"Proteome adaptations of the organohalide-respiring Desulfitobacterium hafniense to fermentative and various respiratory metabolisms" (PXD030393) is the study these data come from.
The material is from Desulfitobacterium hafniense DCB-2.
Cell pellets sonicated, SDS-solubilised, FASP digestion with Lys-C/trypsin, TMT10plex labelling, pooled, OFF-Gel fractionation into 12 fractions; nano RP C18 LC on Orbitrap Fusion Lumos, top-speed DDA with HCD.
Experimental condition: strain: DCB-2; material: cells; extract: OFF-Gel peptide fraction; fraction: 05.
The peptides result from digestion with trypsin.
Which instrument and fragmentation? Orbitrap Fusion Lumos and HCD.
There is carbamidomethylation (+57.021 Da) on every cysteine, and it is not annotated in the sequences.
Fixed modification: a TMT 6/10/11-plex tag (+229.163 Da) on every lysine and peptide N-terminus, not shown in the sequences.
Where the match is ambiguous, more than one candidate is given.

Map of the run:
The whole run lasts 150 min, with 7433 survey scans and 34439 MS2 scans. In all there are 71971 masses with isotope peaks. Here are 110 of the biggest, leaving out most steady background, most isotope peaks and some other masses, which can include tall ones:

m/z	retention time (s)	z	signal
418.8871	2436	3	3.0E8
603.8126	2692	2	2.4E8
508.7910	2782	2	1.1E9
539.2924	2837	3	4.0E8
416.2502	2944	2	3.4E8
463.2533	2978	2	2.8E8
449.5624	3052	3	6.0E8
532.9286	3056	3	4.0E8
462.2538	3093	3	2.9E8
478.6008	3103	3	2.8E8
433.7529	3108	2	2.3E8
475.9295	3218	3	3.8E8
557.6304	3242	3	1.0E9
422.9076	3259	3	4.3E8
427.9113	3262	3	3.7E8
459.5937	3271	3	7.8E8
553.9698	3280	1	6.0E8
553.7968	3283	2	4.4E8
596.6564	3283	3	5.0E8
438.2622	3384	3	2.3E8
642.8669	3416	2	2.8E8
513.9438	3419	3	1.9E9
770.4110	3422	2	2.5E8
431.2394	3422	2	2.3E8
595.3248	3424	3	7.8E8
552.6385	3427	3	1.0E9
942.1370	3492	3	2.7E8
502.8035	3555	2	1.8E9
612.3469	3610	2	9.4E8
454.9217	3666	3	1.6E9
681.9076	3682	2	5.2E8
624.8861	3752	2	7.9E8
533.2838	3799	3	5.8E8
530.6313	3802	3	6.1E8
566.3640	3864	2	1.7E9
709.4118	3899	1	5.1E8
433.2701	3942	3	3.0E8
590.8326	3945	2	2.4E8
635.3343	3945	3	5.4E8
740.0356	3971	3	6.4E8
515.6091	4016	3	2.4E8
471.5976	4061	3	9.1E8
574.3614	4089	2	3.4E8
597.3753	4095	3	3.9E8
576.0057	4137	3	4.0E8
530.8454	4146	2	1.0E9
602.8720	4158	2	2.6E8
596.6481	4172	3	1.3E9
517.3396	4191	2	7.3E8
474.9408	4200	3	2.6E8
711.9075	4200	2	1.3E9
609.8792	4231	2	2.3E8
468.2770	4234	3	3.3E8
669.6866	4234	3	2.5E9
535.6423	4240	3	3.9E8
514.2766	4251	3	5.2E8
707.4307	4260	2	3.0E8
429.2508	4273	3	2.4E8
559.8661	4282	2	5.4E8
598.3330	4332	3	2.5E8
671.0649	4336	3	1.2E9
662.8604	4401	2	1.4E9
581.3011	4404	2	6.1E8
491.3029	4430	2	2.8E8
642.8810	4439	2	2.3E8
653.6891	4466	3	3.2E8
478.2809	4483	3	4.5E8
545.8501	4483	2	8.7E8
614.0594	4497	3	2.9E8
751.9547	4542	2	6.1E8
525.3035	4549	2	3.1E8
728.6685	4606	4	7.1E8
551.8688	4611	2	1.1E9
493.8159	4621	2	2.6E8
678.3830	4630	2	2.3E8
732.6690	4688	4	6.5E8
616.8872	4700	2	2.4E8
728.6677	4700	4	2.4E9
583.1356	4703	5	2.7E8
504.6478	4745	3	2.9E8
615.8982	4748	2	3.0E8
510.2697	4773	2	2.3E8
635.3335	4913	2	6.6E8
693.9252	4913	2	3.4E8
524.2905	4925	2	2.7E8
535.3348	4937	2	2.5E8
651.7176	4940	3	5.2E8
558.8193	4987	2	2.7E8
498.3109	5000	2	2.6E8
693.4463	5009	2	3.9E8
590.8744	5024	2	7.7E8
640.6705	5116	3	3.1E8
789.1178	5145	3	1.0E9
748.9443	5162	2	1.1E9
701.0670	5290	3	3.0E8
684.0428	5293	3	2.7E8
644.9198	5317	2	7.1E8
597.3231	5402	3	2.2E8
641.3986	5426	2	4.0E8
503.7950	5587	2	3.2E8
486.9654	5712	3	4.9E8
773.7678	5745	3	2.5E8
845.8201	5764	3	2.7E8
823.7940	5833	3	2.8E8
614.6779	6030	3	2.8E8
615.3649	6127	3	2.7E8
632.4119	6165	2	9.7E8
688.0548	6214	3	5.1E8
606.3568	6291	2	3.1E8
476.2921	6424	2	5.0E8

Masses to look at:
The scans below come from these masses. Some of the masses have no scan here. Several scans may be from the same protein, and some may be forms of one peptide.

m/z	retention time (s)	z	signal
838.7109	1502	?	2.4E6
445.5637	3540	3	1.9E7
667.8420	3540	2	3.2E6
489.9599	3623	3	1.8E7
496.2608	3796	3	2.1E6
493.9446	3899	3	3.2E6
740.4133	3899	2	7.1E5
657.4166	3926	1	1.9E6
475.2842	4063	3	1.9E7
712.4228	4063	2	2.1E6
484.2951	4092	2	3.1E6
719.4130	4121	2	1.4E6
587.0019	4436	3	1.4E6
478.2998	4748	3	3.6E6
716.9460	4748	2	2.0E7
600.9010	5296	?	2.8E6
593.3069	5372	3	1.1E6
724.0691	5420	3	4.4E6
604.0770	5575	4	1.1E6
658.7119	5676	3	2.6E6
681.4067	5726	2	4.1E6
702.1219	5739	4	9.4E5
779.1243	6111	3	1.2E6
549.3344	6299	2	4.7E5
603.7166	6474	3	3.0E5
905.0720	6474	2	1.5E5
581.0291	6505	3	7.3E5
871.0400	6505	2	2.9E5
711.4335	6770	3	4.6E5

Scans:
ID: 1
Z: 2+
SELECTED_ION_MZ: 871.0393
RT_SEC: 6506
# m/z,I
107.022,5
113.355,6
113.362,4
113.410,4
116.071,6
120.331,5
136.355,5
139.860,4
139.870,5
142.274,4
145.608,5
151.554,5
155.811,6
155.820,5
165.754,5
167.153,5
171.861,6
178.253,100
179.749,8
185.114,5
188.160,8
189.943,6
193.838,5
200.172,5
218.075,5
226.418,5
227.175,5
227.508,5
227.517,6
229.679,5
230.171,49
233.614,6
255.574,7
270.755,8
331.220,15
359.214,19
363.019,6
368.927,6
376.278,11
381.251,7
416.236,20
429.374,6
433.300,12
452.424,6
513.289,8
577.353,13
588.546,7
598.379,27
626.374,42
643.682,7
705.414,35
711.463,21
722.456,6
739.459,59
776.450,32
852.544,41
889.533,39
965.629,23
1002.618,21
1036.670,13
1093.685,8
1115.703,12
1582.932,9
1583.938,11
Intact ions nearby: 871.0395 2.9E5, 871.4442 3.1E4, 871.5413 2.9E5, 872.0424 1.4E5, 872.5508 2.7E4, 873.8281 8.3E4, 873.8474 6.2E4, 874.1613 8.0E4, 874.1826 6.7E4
Assignment: EGPLLILAGAGSGK
How sure: 0.99
Peak assignments: 227.175: internal LL, 230.171: tag ion, 331.220: a(1), 359.214: b(1), 376.278: y(1), 381.251: internal GPLL, 416.236: b(2), 433.300: y(2), 513.289: b(3), 577.353: y(4), 598.379: a(4), 626.374: b(4), 705.414: y(6), 711.463: a(5), 739.459: b(5), 776.450: y(7), 852.544: b(6), 889.533: y(8), 965.629: b(7), 1002.618: y(9), 1036.670: b(8), 1093.685: b(9), 1115.703: y(10)

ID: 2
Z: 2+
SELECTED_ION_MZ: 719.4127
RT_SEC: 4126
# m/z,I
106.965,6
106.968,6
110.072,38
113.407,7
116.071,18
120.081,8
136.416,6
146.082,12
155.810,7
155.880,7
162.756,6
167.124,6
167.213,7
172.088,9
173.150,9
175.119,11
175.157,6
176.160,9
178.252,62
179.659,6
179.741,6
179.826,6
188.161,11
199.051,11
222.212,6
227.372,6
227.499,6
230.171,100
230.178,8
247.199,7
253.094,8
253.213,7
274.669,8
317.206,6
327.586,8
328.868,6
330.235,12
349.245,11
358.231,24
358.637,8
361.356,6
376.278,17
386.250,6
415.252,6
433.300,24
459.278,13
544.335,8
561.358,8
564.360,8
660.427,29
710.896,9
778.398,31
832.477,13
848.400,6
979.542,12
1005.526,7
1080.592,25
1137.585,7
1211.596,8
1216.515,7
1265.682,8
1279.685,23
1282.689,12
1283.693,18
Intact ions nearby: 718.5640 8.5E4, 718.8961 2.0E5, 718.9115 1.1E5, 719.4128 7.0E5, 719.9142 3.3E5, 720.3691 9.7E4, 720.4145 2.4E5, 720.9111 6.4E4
Assignment: QTFGDVQGK
How sure: 0.99
Peak assignments: 120.081: F immonium, 230.171: tag ion, 330.235: a(1), 358.231: b(1), 376.278: y(1), 433.300: y(2), 459.278: b(2), 544.335: y(3)-NH3, 561.358: y(3), 660.427: y(4), 710.896: prec-NH3++, 778.398: b(5), 832.477: y(6), 979.542: y(7), 1005.526: b(7), 1080.592: y(8)

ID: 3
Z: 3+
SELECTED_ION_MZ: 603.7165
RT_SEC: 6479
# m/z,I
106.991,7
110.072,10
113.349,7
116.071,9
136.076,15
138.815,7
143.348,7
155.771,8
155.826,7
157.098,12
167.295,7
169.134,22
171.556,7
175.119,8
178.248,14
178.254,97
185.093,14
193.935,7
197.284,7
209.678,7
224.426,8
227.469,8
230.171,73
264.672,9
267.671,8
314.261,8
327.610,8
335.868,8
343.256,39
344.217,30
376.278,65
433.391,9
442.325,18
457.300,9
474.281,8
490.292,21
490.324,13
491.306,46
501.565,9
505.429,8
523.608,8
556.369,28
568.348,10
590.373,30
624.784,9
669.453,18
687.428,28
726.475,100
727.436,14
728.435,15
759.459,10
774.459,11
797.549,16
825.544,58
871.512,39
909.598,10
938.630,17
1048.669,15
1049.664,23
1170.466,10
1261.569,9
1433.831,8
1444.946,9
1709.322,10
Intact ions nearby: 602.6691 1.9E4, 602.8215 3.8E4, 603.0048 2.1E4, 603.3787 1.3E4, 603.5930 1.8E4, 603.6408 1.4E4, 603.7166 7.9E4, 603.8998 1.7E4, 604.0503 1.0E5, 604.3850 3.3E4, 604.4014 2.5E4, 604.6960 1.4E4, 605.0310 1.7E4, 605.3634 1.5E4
Assignment: IVGGLGVIPSPVDK
How sure: 0.99
Peak assignments: 157.098: internal VG, 185.093: internal PS, 230.171: tag ion, 343.256: b(1), 344.217: y(4)++, 376.278: y(1), 442.325: b(2), 474.281: y(2)-NH3, 491.306: y(2), 556.369: b(4), 590.373: y(3), 669.453: b(5), 687.428: y(4), 726.475: b(6), 774.459: y(5), 797.549: a(7), 825.544: b(7), 871.512: y(6), 938.630: b(8)

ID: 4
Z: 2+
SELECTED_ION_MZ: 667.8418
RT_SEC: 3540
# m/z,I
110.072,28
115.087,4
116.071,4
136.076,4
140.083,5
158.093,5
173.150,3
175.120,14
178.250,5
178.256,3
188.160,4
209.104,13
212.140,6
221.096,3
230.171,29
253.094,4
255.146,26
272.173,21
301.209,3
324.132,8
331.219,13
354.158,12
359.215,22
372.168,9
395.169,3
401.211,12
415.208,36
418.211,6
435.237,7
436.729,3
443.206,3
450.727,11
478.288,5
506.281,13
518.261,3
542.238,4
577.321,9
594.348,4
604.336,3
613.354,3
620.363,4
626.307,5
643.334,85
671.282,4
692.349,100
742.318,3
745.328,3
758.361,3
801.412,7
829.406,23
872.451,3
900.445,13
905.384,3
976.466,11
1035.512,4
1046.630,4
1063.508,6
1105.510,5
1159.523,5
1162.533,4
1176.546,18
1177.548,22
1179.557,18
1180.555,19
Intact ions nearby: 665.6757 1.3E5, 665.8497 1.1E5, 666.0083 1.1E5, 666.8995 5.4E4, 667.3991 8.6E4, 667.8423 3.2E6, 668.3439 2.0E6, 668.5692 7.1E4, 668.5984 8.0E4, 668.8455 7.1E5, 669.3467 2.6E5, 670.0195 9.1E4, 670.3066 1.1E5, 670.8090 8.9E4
Assignment: EFADHAYPR
How sure: 0.99
Peak assignments: 110.072: H immonium, 136.076: Y immonium, 158.093: y(1)-NH3, 175.120: y(1), 209.104: internal HA, 230.171: tag ion, 253.094: internal DH, 255.146: y(2)-NH3, 272.173: y(2), 324.132: internal ADH, 331.219: a(1), 359.215: b(1), 372.168: internal HAY, 395.169: internal ADHA, 415.208: b(5)++, 418.211: y(3)-NH3, 435.237: y(3), 450.727: b(6)++, 478.288: a(2), 506.281: b(2), 577.321: b(3), 626.307: y(5)-NH3, 643.334: y(5), 692.349: b(4), 758.361: y(6), 801.412: a(5), 829.406: b(5), 872.451: a(6), 900.445: b(6), 976.466: y(8), 1035.512: a(7), 1063.508: b(7)

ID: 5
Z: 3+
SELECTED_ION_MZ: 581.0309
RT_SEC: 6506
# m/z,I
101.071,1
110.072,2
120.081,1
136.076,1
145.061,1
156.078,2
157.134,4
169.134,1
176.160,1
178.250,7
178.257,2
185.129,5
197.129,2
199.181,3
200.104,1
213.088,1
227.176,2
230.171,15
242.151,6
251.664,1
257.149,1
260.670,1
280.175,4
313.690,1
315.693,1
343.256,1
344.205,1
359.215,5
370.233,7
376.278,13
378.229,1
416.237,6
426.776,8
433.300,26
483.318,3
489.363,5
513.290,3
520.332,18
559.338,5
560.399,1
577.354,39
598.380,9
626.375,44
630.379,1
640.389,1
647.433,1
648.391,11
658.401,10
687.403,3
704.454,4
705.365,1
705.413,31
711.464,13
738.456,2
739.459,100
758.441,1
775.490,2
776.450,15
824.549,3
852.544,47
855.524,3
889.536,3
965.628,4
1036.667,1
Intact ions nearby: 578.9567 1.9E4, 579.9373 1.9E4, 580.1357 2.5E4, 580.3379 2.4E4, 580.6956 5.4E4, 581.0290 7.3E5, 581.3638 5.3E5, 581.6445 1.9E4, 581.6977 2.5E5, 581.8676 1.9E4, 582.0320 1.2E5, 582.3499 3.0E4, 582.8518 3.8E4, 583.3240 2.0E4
Same neutral mass as scan 1, at another charge and at about the same time. The peaks in common include scan 1's b(7), b(8), y(1), y(2), y(4), y(6), y(7) and y(8).
Assignment: EGPLLILAGAGSGK
How sure: 0.99
Peak assignments: 145.061: internal GS, 157.134: internal LA-CO, 185.129: internal LA, 199.181: internal LL-CO, 200.104: internal AGA, 227.176: internal LL, 230.171: tag ion, 242.151: internal LAG, 251.664: y(3)-H2O++, 260.670: y(3)++, 280.175: y(4)-H2O++, 315.693: y(5)-H2O++, 344.205: y(6)-H2O++, 359.215: b(1), 376.278: y(1), 416.237: b(2), 433.300: y(2), 513.290: b(3), 520.332: y(3), 559.338: y(4)-H2O, 577.354: y(4), 598.380: a(4), 626.375: b(4), 630.379: y(5)-H2O, 648.391: y(5), 687.403: y(6)-H2O, 705.413: y(6), 711.464: a(5), 739.459: b(5), 758.441: y(7)-H2O, 776.450: y(7), 824.549: a(6), 852.544: b(6), 889.536: y(8), 965.628: b(7), 1036.667: b(8)
Another precursor seems to contribute: DLTVPVLAGSALK/3 at m/z 581.37, with 489.363: y(2), 560.399: y(3), 647.433: y(4), 658.401: b(4), 704.454: y(5), 775.490: y(6)

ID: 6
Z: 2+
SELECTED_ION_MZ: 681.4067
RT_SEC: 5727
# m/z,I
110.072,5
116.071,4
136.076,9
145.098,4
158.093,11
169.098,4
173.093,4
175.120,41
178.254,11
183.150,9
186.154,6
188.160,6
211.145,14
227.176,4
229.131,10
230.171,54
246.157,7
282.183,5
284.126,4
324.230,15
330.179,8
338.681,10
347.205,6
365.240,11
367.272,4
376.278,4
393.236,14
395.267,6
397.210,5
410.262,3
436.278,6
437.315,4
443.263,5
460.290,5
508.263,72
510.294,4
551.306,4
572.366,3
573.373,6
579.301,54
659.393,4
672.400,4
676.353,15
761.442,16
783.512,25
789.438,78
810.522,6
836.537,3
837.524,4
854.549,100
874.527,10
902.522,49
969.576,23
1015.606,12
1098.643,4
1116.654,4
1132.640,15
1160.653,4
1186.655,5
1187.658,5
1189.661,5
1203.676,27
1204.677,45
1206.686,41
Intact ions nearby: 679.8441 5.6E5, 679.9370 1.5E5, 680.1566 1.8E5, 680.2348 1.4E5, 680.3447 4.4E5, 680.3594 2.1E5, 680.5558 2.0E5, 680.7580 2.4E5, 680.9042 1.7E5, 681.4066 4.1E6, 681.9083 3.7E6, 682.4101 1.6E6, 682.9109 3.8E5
Assignment: YDAPLLLTAR
How sure: 0.99
Peak assignments: 136.076: Y immonium, 145.098: internal TA-CO, 158.093: y(1)-NH3, 169.098: internal AP, 173.093: internal TA, 175.120: y(1), 183.150: internal PL-CO, 211.145: internal PL, 227.176: internal LL, 229.131: y(2)-NH3, 230.171: tag ion, 246.157: y(2), 282.183: internal APL, 284.126: internal DAP, 324.230: internal PLL, 330.179: y(3)-NH3, 347.205: y(3), 365.240: a(1), 393.236: b(1), 395.267: internal APLL, 397.210: internal DAPL, 437.315: internal PLLL, 443.263: y(4)-NH3, 460.290: y(4), 508.263: b(2), 551.306: a(3), 573.373: y(5), 579.301: b(3), 672.400: prec-H2O++, 676.353: b(4), 761.442: a(5), 783.512: y(7), 789.438: b(5), 836.537: y(8)-H2O, 837.524: y(8)-NH3, 854.549: y(8), 874.527: a(6), 902.522: b(6), 969.576: y(9), 1015.606: b(7), 1098.643: b(8)-H2O, 1116.654: b(8)

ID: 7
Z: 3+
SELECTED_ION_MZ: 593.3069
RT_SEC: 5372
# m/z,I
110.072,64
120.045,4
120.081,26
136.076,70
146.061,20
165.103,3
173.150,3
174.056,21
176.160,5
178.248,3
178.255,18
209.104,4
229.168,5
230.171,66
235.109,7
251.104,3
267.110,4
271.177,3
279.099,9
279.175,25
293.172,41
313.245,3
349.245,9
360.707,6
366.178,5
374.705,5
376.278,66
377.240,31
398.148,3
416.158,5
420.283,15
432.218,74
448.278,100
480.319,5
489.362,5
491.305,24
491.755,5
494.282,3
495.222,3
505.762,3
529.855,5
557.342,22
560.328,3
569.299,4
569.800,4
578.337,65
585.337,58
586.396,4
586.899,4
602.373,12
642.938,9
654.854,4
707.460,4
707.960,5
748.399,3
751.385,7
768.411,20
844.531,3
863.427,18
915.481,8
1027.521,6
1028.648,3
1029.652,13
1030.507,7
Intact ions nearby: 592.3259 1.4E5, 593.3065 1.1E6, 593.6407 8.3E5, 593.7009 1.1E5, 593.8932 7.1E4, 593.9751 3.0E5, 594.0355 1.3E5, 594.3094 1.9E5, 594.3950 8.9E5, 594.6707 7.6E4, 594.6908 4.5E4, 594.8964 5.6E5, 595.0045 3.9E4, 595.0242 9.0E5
Assignment: FAHYDFW(kyn)SDK
How sure: 0.90
Peak assignments: 110.072: H immonium, 120.081: F immonium, 136.076: Y immonium, 209.104: internal AH, 230.171: tag ion, 251.104: internal YD-CO, 279.099: internal YD, 293.172: b(3)++, 349.245: a(1), 374.705: b(4)++, 376.278: y(1), 377.240: b(1), 416.158: internal HYD, 420.283: a(2), 432.218: b(5)++, 448.278: b(2), 491.305: y(2), 557.342: a(3), 560.328: y(3)-H2O, 578.337: y(3), 585.337: b(3), 748.399: b(4), 751.385: y(4)-NH3, 768.411: y(4), 863.427: b(5), 915.481: y(5), 1030.507: y(6)

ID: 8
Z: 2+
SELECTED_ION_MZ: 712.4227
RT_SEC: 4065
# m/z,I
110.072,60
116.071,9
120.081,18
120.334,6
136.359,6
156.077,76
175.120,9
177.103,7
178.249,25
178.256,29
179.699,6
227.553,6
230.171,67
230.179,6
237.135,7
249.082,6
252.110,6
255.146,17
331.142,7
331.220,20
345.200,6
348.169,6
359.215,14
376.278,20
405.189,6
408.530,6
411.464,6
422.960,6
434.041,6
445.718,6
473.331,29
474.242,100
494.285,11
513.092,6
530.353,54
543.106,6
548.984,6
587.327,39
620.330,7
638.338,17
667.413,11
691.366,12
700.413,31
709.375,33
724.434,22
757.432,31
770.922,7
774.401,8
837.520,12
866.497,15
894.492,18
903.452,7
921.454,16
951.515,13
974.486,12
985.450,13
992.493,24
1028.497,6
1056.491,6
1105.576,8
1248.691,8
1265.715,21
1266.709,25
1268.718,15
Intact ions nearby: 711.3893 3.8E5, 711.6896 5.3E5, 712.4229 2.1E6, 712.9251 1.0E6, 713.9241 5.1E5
Assignment: EDLIGHGPK
How sure: 0.99
Peak assignments: 110.072: H immonium, 230.171: tag ion, 252.110: internal GHG, 331.220: a(1), 359.215: b(1), 376.278: y(1), 473.331: y(2), 474.242: b(2), 530.353: y(3), 587.327: b(3), 667.413: y(4), 700.413: b(4), 724.434: y(5), 757.432: b(5), 837.520: y(6), 866.497: a(6), 894.492: b(6), 951.515: b(7)

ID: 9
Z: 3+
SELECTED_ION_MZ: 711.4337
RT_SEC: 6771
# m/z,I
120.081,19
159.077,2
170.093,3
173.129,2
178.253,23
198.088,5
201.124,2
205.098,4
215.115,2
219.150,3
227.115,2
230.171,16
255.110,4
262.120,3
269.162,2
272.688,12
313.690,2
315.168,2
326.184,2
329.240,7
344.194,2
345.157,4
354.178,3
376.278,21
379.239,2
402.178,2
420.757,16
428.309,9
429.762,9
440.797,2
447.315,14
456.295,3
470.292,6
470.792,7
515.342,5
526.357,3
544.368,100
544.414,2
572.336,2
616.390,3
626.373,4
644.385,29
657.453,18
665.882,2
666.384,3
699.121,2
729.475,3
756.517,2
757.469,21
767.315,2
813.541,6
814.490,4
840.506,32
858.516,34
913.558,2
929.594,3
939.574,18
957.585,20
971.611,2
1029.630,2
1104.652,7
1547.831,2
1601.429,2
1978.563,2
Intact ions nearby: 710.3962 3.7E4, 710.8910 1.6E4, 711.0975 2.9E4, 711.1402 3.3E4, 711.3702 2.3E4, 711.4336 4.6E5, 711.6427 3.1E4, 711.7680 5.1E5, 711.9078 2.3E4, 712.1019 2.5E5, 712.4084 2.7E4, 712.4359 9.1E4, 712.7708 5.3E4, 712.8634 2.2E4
Assignment: VVSEITVFGGTGVIPAK
How sure: 0.99
Peak assignments: 120.081: F immonium, 159.077: internal GT, 173.129: internal TV-CO, 201.124: internal TV, 205.098: internal FG, 230.171: tag ion, 262.120: internal FGG, 272.688: y(3)++, 315.168: internal GTGV, 329.240: b(1), 376.278: y(1), 428.309: b(2), 447.315: y(2), 515.342: b(3), 526.357: y(3)-H2O, 544.368: y(3), 616.390: a(4), 626.373: b(4)-H2O, 644.385: b(4), 657.453: y(4), 729.475: a(5), 756.517: y(5), 757.469: b(5), 813.541: y(6), 840.506: b(6)-H2O, 858.516: b(6), 929.594: a(7), 939.574: b(7)-H2O, 957.585: b(7), 971.611: y(8), 1104.652: b(8)

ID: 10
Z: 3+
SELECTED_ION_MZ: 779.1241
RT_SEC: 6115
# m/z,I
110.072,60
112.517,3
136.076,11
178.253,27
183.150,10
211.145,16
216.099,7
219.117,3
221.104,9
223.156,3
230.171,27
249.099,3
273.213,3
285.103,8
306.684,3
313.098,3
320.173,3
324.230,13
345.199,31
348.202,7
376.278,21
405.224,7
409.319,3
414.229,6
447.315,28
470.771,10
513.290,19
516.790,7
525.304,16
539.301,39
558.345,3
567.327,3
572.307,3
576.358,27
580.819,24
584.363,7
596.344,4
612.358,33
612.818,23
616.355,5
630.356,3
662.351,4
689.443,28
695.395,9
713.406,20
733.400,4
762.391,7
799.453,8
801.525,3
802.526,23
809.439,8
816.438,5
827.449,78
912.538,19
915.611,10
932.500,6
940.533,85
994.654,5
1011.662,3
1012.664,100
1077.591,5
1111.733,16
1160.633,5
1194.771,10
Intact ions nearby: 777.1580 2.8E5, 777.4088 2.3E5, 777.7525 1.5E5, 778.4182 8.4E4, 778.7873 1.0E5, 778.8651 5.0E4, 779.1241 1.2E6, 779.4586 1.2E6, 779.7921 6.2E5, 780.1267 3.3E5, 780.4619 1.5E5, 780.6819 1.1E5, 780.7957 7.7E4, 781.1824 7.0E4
Assignment: DPAVTNLHM(ox)VPLLLEAK
How sure: 0.99
Peak assignments: 110.072: H immonium, 183.150: internal PL-CO, 211.145: internal PL, 216.099: internal TN, 230.171: tag ion, 285.103: internal HM(ox), 324.230: internal PLL, 345.199: b(1), 376.278: y(1), 447.315: y(2), 513.290: b(3), 539.301: b(8)++, 558.345: y(3)-H2O, 576.358: y(3), 584.363: a(4), 596.344: internal PAVTNL, 612.358: b(4), 612.818: b(9)++, 662.351: b(10)++, 689.443: y(4), 695.395: b(5)-H2O, 713.406: b(5), 799.453: a(6), 802.526: y(5), 809.439: b(6)-H2O, 827.449: b(6), 912.538: a(7), 915.611: y(6), 940.533: b(7), 994.654: y(7)-H2O, 1012.664: y(7), 1077.591: b(8), 1111.733: y(8), 1160.633: b(9)-CH4SO, 1194.771: y(9)-CH4SO

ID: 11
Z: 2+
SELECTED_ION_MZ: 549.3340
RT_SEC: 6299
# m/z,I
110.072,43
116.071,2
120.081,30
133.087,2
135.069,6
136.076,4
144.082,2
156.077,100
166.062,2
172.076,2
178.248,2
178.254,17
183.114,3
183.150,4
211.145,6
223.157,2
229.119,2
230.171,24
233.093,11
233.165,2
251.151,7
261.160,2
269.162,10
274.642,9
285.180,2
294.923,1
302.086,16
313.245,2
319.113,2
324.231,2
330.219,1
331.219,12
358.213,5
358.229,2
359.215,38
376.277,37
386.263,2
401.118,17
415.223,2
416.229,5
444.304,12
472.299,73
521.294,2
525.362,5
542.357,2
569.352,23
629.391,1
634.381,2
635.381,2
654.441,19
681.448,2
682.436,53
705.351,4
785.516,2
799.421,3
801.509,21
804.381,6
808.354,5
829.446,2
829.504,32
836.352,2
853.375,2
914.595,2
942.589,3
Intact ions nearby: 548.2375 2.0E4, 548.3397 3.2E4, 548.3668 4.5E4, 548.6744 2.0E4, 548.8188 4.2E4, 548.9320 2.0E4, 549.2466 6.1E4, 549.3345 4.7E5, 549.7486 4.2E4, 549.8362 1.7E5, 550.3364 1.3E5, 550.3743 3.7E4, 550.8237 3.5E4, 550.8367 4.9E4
Assignment: ELPIFLH
How sure: 0.98
Peak assignments: 110.072: H immonium, 120.081: F immonium, 156.077: y(1), 183.150: internal LP-CO, 211.145: internal LP, 230.171: tag ion, 233.165: internal IF-CO, 251.151: y(2)-H2O, 261.160: internal IF, 269.162: y(2), 324.231: internal LPI, 331.219: a(1), 358.213: internal PIF, 359.215: b(1), 416.229: y(3), 444.304: a(2), 472.299: b(2), 569.352: b(3), 654.441: a(4), 682.436: b(4), 801.509: a(5), 829.504: b(5), 914.595: a(6), 942.589: b(6)

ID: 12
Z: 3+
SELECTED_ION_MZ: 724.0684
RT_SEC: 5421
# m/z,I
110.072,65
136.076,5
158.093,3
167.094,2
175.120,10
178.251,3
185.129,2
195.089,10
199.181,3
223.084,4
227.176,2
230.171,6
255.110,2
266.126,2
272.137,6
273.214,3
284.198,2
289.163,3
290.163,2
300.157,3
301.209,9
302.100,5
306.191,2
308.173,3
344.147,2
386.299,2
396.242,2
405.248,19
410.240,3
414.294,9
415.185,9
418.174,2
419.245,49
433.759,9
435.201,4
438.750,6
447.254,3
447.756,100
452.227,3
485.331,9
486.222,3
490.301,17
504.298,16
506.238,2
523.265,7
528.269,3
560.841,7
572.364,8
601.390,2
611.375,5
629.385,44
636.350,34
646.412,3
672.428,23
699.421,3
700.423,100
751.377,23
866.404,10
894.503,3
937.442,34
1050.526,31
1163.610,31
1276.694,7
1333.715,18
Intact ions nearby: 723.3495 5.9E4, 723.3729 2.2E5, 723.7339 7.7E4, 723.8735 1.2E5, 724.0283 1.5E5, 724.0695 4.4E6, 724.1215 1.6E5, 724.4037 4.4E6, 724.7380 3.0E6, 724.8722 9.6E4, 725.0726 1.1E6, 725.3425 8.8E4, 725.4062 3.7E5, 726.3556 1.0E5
Assignment: AIASGAHGILIADDIAYNR
How sure: 0.99
Peak assignments: 110.072: H immonium, 136.076: Y immonium, 158.093: y(1)-NH3, 167.094: internal HG-CO, 175.120: y(1), 185.129: internal IA, 195.089: internal HG, 199.181: internal IL-CO, 227.176: internal IL, 230.171: tag ion, 266.126: internal GAH, 272.137: y(2)-NH3, 273.214: a(1), 284.198: internal GIL, 289.163: y(2), 300.157: internal IAD, 301.209: b(1), 302.100: internal ADD, 308.173: internal HGI, 344.147: internal DDI, 386.299: a(2), 410.240: b(7)-H2O++, 414.294: b(2), 415.185: internal IADD, 419.245: b(7)++, 435.201: y(3)-NH3, 438.750: b(8)-H2O++, 447.756: b(8)++, 452.227: y(3), 485.331: b(3), 504.298: b(9)++, 506.238: y(4)-NH3, 523.265: y(4), 560.841: b(10)++, 572.364: b(4), 601.390: a(5), 611.375: b(5)-H2O, 629.385: b(5), 636.350: y(5), 672.428: a(6), 700.423: b(6), 751.377: y(6), 866.404: y(7), 894.503: b(8), 937.442: y(8), 1050.526: y(9), 1163.610: y(10), 1276.694: y(11), 1333.715: y(12)

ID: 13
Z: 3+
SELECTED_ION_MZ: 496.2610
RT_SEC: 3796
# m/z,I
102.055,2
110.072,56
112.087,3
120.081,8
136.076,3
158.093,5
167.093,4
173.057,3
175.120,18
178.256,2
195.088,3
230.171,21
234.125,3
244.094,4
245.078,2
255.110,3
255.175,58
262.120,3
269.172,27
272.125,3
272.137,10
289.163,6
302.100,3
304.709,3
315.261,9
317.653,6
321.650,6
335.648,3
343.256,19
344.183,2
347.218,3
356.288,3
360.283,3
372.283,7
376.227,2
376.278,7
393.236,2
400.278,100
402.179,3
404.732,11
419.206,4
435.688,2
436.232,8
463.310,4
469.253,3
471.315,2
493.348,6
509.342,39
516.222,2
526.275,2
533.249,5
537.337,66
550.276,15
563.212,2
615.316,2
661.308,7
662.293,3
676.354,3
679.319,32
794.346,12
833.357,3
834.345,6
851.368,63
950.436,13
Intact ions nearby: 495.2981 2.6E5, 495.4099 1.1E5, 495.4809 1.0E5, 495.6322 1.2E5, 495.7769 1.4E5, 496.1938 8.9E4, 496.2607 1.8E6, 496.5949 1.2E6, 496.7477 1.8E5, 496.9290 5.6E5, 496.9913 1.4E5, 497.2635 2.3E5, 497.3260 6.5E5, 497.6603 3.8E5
Assignment: LGHVGDENFNR
How sure: 0.99
Peak assignments: 102.055: E immonium, 110.072: H immonium, 112.087: R-NH3 immonium, 120.081: F immonium, 158.093: y(1)-NH3, 167.093: internal GH-CO, 173.057: internal GD, 175.120: y(1), 195.088: internal GH, 230.171: tag ion, 234.125: internal NF-CO, 244.094: internal EN, 245.078: internal DE, 262.120: internal NF, 269.172: b(3)++, 272.125: internal VGD, 272.137: y(2)-NH3, 289.163: y(2), 302.100: internal GDE, 315.261: a(1), 343.256: b(1), 347.218: b(5)++, 372.283: a(2), 400.278: b(2), 404.732: b(6)++, 419.206: y(3)-NH3, 436.232: y(3), 469.253: b(7)++, 509.342: a(3), 526.275: b(8)++, 533.249: y(4)-NH3, 537.337: b(3), 550.276: y(4), 661.308: y(5)-H2O, 662.293: y(5)-NH3, 679.319: y(5), 794.346: y(6), 833.357: y(7)-H2O, 834.345: y(7)-NH3, 851.368: y(7), 950.436: y(8)

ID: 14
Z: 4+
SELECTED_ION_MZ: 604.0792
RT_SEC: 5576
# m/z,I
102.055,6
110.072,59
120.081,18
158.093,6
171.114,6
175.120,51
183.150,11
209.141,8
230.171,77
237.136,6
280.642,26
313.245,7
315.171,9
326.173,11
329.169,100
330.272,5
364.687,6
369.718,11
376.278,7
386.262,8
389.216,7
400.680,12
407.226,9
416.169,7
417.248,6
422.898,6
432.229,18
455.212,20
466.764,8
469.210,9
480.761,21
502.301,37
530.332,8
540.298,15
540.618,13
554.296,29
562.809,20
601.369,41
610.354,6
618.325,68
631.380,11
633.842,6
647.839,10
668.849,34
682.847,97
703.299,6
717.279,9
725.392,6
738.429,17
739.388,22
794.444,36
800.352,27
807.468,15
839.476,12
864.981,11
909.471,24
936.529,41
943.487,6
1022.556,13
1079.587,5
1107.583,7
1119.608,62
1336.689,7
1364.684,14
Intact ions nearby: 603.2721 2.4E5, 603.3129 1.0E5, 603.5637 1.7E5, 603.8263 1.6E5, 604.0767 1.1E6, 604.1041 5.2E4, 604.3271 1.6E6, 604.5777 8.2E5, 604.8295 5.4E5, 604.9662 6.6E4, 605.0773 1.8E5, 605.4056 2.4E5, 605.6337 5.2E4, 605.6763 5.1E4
Assignment: NRPSEFFQEIPTHVLVDR
How sure: 0.99
Peak assignments: 102.055: E immonium, 110.072: H immonium, 120.081: F immonium, 158.093: y(1)-NH3, 175.120: y(1), 209.141: internal HV-CO, 230.171: tag ion, 237.136: internal HV, 369.718: y(6)++, 389.216: y(3), 407.226: b(5)++, 480.761: b(6)++, 502.301: y(4), 554.296: b(7)++, 601.369: y(5), 618.325: b(8)++, 682.847: b(9)++, 738.429: y(6), 739.388: b(10)++, 839.476: y(7), 936.529: y(8), 943.487: b(6)-NH3, 1079.587: a(7), 1107.583: b(7), 1336.689: a(9), 1364.684: b(9)

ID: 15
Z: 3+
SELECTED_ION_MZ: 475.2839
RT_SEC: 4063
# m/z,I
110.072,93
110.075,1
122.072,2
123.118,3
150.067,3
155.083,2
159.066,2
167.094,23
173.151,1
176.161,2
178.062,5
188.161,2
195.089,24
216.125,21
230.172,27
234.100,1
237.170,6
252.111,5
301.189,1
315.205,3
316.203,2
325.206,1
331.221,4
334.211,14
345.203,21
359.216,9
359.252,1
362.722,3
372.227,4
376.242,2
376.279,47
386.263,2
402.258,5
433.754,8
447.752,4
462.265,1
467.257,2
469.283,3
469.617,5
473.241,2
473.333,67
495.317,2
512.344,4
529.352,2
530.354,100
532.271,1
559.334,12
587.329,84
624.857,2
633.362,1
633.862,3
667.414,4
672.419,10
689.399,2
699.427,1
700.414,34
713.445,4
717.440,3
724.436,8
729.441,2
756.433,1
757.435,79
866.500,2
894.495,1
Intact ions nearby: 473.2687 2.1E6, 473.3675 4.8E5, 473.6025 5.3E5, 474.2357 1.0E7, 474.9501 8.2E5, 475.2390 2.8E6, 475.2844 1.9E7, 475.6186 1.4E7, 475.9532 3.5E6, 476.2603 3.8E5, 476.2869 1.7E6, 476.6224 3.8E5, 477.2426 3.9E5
The same neutral mass as scan 8, at another charge and at about the same time. Recurring here: scan 8's b(4), b(5), b(6), y(1), y(2), y(3), y(4) and y(5).
Assignment: EDLIGHGPK
How sure: 0.99
Peak assignments: 110.072: H immonium, 155.083: internal GP, 167.094: internal GH-CO, 195.089: internal GH, 230.172: tag ion, 237.170: y(2)++, 252.111: internal GHG, 331.221: a(1), 334.211: y(4)++, 359.216: b(1), 359.252: y(1)-NH3, 362.722: y(5)++, 376.279: y(1), 447.752: b(6)++, 467.257: b(7)-H2O++, 469.283: prec-H2O+++, 469.617: prec-H2O+++ M+1, 473.333: y(2), 512.344: y(3)-H2O, 530.354: y(3), 559.334: a(3), 587.329: b(3), 667.414: y(4), 672.419: a(4), 700.414: b(4), 724.436: y(5), 729.441: a(5), 757.435: b(5), 866.500: a(6), 894.495: b(6)

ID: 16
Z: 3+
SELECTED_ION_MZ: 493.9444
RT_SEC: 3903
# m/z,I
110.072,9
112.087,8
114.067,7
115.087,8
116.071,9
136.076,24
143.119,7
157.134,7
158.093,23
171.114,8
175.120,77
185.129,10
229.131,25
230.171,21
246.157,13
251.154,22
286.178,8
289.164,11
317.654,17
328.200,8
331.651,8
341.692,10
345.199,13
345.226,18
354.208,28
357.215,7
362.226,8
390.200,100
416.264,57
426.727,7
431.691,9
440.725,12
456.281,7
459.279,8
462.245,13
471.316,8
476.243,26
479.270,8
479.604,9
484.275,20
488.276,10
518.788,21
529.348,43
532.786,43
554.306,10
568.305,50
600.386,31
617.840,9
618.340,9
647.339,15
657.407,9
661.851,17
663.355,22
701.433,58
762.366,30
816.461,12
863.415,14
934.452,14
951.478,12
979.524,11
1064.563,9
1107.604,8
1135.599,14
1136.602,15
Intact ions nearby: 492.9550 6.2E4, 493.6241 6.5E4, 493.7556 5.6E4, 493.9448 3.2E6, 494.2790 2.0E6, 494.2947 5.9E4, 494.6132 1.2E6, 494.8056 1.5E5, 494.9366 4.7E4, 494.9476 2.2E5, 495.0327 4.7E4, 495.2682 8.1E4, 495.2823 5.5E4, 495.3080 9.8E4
Assignment: DRYDTALAVAR
How sure: 0.99
Peak assignments: 112.087: R-NH3 immonium, 136.076: Y immonium, 143.119: internal AV-CO, 157.134: internal AL-CO, 158.093: y(1)-NH3, 171.114: internal AV, 175.120: y(1), 185.129: internal AL, 229.131: y(2)-NH3, 230.171: tag ion, 246.157: y(2), 251.154: b(2)++, 286.178: internal TAL, 328.200: y(3)-NH3, 345.199: b(1), 345.226: y(3), 357.215: internal TALA, 390.200: b(4)++, 416.264: y(4), 440.725: b(5)++, 476.243: b(6)++, 484.275: b(2)-NH3, 529.348: y(5), 532.786: b(7)++, 568.305: b(8)++, 600.386: y(6), 617.840: b(9)++, 618.340: b(9)++ M+1, 647.339: b(3)-NH3, 701.433: y(7), 762.366: b(4)-NH3, 816.461: y(8), 863.415: b(5)-NH3, 934.452: b(6)-NH3, 951.478: b(6), 979.524: y(9), 1064.563: b(7), 1107.604: a(8), 1135.599: b(8), 1136.602: b(8) M+1

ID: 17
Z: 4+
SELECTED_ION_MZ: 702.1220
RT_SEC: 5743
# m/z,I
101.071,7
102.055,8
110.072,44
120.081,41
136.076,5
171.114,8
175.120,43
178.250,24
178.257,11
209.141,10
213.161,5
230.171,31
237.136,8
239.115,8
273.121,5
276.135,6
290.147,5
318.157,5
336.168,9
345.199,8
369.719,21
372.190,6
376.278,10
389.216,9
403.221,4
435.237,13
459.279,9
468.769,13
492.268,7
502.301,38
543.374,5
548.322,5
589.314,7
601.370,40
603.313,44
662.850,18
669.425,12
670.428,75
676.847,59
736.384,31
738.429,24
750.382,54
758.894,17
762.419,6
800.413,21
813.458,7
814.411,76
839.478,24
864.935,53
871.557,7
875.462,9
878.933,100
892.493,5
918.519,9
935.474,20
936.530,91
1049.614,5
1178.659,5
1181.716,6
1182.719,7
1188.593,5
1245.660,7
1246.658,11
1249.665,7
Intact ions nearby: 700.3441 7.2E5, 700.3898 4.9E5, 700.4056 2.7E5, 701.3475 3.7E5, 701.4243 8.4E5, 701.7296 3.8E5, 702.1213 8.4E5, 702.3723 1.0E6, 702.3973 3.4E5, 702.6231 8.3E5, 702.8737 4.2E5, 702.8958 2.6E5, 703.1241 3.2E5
Relative to scan 14, this peptide measures about 392.17 Da heavier. Shared peaks include scan 14's y(1), y(3), y(4), y(5), y(6), y(6)++, y(7) and y(8). Moved by the same mass, divided by the ion's charge: scan 14's b(5)++ to 603.313 (b(8)++ here), b(6)++ to 676.847 (b(9)++ here), b(7)++ to 750.382 (b(10)++ here), b(8)++ to 814.411 (b(11)++ here), b(9)++ to 878.933 (b(12)++ here).
Assignment: TQYNRPSEFFQEIPTHVLVDR
How sure: 0.99
Peak assignments: 101.071: Q immonium, 102.055: E immonium, 110.072: H immonium, 120.081: F immonium, 136.076: Y immonium, 175.120: y(1), 209.141: internal HV-CO, 213.161: internal VL, 230.171: tag ion, 237.136: internal HV, 239.115: internal TH, 273.121: y(2)-NH3, 276.135: internal FQ, 290.147: y(2), 318.157: internal PTH-H2O, 336.168: internal PTH, 369.719: y(6)++, 372.190: y(3)-NH3, 389.216: y(3), 435.237: internal PTHV, 459.279: b(2), 468.769: y(8)++, 502.301: y(4), 548.322: internal PTHVL, 601.370: y(5), 603.313: b(8)++, 676.847: b(9)++, 736.384: b(4), 738.429: y(6), 750.382: b(10)++, 814.411: b(11)++, 839.478: y(7), 875.462: b(5)-NH3, 878.933: b(12)++, 892.493: b(5), 918.519: y(8)-H2O, 935.474: b(13)++, 936.530: y(8), 1049.614: y(9), 1178.659: y(10), 1188.593: b(8)-NH3, 1249.665: b(19)-H2O++

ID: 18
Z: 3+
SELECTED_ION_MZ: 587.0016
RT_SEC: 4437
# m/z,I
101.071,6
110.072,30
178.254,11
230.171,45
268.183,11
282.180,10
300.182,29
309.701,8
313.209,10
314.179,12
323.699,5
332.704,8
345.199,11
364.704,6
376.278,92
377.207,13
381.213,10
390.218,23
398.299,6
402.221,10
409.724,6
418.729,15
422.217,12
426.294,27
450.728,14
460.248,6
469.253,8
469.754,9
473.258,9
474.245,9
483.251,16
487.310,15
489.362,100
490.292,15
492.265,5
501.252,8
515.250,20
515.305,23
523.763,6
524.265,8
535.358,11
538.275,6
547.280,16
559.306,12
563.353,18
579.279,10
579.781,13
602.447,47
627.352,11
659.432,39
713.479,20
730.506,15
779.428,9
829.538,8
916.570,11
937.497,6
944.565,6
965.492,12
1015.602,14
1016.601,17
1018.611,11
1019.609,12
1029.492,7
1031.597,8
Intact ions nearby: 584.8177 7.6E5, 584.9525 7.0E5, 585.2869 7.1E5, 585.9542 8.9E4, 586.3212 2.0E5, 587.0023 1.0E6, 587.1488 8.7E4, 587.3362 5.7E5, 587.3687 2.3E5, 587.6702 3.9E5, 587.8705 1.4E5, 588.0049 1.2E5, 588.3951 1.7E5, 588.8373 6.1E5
Assignment: M(ox)LHTN(deam)GEQLLK
How sure: 0.99
Peak assignments: 101.071: Q immonium, 110.072: H immonium, 230.171: tag ion, 314.179: b(3)++, 364.704: b(4)++, 376.278: y(1), 377.207: b(1), 422.217: b(5)++, 426.294: b(2)-CH4SO, 450.728: b(6)++, 489.362: y(2), 490.292: b(2), 515.250: b(7)++, 563.353: b(3)-CH4SO, 579.279: b(8)++, 579.781: b(8)++ M+1, 602.447: y(3), 627.352: b(3), 713.479: y(4)-NH3, 730.506: y(4), 779.428: b(5)-CH4SO, 916.570: y(6), 965.492: b(7)-CH4SO, 1029.492: b(7), 1031.597: y(7)

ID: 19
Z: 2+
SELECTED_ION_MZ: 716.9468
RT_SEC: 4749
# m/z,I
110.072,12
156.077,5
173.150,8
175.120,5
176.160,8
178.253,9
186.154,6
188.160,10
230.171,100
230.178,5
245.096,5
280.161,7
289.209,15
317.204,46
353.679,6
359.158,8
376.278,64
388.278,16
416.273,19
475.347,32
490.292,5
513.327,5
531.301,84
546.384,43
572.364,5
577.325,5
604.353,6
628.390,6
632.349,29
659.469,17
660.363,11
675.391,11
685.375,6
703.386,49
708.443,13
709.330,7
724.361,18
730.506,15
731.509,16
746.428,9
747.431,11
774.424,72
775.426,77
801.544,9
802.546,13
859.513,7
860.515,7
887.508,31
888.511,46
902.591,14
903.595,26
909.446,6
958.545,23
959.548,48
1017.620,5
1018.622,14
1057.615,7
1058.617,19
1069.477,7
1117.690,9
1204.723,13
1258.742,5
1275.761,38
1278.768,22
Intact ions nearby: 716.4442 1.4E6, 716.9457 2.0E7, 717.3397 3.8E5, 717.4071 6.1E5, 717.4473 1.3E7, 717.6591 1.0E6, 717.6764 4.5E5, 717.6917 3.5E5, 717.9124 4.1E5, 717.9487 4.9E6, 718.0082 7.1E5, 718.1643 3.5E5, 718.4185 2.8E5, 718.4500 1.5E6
Assignment: SVDTAAIAVK
How sure: 0.99
Peak assignments: 230.171: tag ion, 289.209: a(1), 317.204: b(1), 359.158: internal DTAA, 376.278: y(1), 388.278: a(2), 416.273: b(2), 475.347: y(2), 531.301: b(3), 546.384: y(3), 604.353: a(4), 632.349: b(4), 659.469: y(4), 675.391: a(5), 685.375: b(5)-H2O, 703.386: b(5), 730.506: y(5), 746.428: a(6), 774.424: b(6), 801.544: y(6), 859.513: a(7), 860.515: a(7) M+1, 887.508: b(7), 902.591: y(7), 958.545: b(8), 1017.620: y(8), 1057.615: b(9)

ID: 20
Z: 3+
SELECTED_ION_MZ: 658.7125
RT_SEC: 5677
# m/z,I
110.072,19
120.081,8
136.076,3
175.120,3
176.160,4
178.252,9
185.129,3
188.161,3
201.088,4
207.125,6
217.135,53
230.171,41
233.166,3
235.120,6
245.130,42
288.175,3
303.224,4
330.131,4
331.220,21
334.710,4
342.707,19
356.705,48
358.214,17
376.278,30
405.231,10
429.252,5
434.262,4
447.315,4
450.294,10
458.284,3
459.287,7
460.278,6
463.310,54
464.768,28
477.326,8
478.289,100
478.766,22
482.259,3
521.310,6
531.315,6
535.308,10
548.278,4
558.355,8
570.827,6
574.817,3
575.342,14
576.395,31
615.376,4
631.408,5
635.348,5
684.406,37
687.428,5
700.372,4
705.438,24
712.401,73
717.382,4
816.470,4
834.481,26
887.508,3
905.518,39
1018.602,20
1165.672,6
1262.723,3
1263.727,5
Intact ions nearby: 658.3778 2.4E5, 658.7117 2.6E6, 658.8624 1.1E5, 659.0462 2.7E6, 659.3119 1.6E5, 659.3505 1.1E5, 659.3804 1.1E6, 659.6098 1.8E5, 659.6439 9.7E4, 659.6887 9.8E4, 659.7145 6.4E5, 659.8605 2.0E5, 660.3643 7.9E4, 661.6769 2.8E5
Assignment: TFPHPFLAEEISK
How sure: 0.99
Peak assignments: 110.072: H immonium, 120.081: F immonium, 185.129: internal LA, 201.088: internal AE, 207.125: internal PH-CO, 217.135: internal FP-CO, 230.171: tag ion, 235.120: internal PH, 245.130: internal FP, 303.224: a(1), 330.131: internal AEE, 331.220: b(1), 356.705: b(4)++, 358.214: internal PFL, 376.278: y(1), 405.231: b(5)++, 429.252: internal PFLA, 450.294: a(2), 460.278: b(2)-H2O, 463.310: y(2), 478.289: b(2), 478.766: b(6)++, 535.308: b(7)++, 570.827: b(8)++, 575.342: b(3), 576.395: y(3), 635.348: b(9)++, 684.406: a(4), 687.428: y(4)-H2O, 705.438: y(4), 712.401: b(4), 816.470: y(5)-H2O, 834.481: y(5), 887.508: y(6)-H2O, 905.518: y(6), 1018.602: y(7), 1165.672: y(8), 1262.723: y(9)

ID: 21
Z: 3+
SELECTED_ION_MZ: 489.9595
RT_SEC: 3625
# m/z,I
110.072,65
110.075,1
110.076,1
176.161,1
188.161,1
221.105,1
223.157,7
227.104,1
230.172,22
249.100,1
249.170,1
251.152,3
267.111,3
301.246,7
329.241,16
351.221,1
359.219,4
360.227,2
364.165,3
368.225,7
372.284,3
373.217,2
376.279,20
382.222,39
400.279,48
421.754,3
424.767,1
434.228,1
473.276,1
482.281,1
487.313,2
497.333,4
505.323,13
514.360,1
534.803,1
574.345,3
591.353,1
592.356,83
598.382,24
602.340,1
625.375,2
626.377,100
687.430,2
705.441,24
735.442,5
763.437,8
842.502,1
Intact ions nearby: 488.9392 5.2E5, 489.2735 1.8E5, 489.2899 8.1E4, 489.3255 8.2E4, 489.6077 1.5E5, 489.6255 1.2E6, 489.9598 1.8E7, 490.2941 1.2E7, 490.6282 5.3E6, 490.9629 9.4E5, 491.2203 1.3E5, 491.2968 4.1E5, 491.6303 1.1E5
Assignment: VAPEHISEK
How sure: 0.99
Peak assignments: 110.072: H immonium, 223.157: internal HI-CO, 227.104: internal PE, 230.172: tag ion, 249.100: internal EH-H2O, 251.152: internal HI, 267.111: internal EH, 301.246: a(1), 329.241: b(1), 364.165: internal PEH, 372.284: a(2), 373.217: b(5)-H2O++, 376.279: y(1), 382.222: b(5)++, 400.279: b(2), 421.754: y(5)++, 473.276: b(7)-H2O++, 482.281: b(7)++, 487.313: y(2)-H2O, 497.333: b(3), 505.323: y(2), 534.803: y(7)++, 574.345: y(3)-H2O, 592.356: y(3), 598.382: a(4), 626.377: b(4), 687.430: y(4)-H2O, 705.441: y(4), 735.442: a(5), 763.437: b(5), 842.502: y(5)

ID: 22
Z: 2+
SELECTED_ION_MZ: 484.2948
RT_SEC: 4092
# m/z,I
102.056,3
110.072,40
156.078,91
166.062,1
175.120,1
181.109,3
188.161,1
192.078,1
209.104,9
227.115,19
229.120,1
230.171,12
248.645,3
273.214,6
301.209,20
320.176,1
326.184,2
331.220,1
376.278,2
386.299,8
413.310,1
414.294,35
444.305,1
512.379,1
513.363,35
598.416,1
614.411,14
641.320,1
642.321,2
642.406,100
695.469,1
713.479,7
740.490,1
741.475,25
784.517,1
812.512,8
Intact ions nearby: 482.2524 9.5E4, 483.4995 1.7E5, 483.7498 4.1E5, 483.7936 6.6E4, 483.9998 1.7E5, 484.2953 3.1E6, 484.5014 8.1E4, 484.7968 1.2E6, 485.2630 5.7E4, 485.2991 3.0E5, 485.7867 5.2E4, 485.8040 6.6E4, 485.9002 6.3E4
Assignment: AIVEVAH
How sure: 0.99
Peak assignments: 102.056: E immonium, 110.072: H immonium, 156.078: y(1), 209.104: y(2)-H2O, 227.115: y(2), 229.120: internal VE, 230.171: tag ion, 273.214: a(1), 301.209: b(1), 326.184: y(3), 386.299: a(2), 414.294: b(2), 513.363: b(3), 614.411: a(4), 642.406: b(4), 713.479: a(5), 741.475: b(5), 784.517: a(6), 812.512: b(6)

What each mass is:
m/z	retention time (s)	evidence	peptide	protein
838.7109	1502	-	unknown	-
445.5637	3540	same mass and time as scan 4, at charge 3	EFADHAYPR	Beta-lactamase domain protein (B8G0S0)
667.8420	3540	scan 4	EFADHAYPR	Beta-lactamase domain protein (B8G0S0)
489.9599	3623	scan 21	VAPEHISEK	Radical SAM domain protein (B8G088)
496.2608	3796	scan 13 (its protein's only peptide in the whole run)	LGHVGDENFNR	Radical SAM domain protein (B8FZ95) (rests on one peptide)
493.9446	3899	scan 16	DRYDTALAVAR	Ig domain protein (B8FWI4)
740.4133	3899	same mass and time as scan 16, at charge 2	DRYDTALAVAR	Ig domain protein (B8FWI4)
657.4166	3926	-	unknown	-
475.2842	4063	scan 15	EDLIGHGPK	Radical SAM domain protein (B8G088)
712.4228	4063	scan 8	EDLIGHGPK	Radical SAM domain protein (B8G088)
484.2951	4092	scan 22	AIVEVAH	Radical SAM domain protein (B8G088)
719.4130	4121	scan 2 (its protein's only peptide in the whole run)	QTFGDVQGK	hemA (rests on one peptide)
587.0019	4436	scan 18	M(ox)LHTN(deam)GEQLLK	Beta-lactamase domain protein (B8G0S0)
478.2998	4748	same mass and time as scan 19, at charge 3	SVDTAAIAVK	Efflux transporter, RND family, MFP subunit (B8FWM4)
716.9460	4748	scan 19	SVDTAAIAVK	Efflux transporter, RND family, MFP subunit (B8FWM4)
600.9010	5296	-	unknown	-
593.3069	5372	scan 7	FAHYDFW(kyn)SDK	Radical SAM domain protein (B8G088)
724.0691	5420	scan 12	AIASGAHGILIADDIAYNR	Uroporphyrinogen-III decarboxylase-like protein (B8FZX4)
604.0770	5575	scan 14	NRPSEFFQEIPTHVLVDR	ATP-dependent DNA helicase (B8FP41)
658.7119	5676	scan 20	TFPHPFLAEEISK	Trimethylamine-N-oxide reductase (Cytochrome c) (B8G0H6)
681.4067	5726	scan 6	YDAPLLLTAR	Ig domain protein (B8FWI4)
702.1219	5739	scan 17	TQYNRPSEFFQEIPTHVLVDR	ATP-dependent DNA helicase (B8FP41)
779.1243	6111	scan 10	DPAVTNLHM(ox)VPLLLEAK	Trimethylamine-N-oxide reductase (Cytochrome c) (B8G0H6)
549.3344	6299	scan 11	ELPIFLH	Uroporphyrinogen-III decarboxylase-like protein (B8FZX4)
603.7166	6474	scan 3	IVGGLGVIPSPVDK	Ig domain protein (B8FWI4)
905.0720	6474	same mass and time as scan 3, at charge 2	IVGGLGVIPSPVDK	Ig domain protein (B8FWI4)
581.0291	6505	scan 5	EGPLLILAGAGSGK	ATP-dependent DNA helicase (B8FP41)
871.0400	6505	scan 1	EGPLLILAGAGSGK	ATP-dependent DNA helicase (B8FP41)
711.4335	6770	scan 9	VVSEITVFGGTGVIPAK	Ig domain protein (B8FWI4)

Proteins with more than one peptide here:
- Scans 1, 5, 14 and 17: 3 peptides of ATP-dependent DNA helicase (Dhaf_1514, B8FP41). These scans cover residues 19-32 and 636-656 of its 755 residues.
- Scans 3, 6, 9 and 16: 4 peptides of Ig domain protein (Dhaf_4481, B8FWI4). These scans cover residues 79-88, 109-122, 138-148 and 298-314 of its 637 residues.
- Scans 4 and 18: 2 peptides of Beta-lactamase domain protein (Dhaf_0271, B8G0S0). These scans cover residues 1-20 of its 425 residues.
- Scans 7, 8, 15, 21 and 22: 4 peptides of Radical SAM domain protein (Dhaf_3126, B8G088). These scans cover residues 149-158, 180-186, 448-456 and 586-594 of its 642 residues.
- Scans 10 and 20: 2 peptides of Trimethylamine-N-oxide reductase (Cytochrome c) (Dhaf_4918, B8G0H6). These scans cover residues 168-184 and 346-358 of its 668 residues.
- Scans 11 and 12: 2 peptides of Uroporphyrinogen-III decarboxylase-like protein (Dhaf_1138, B8FZX4). These scans cover residues 140-158 and 193-199 of its 301 residues.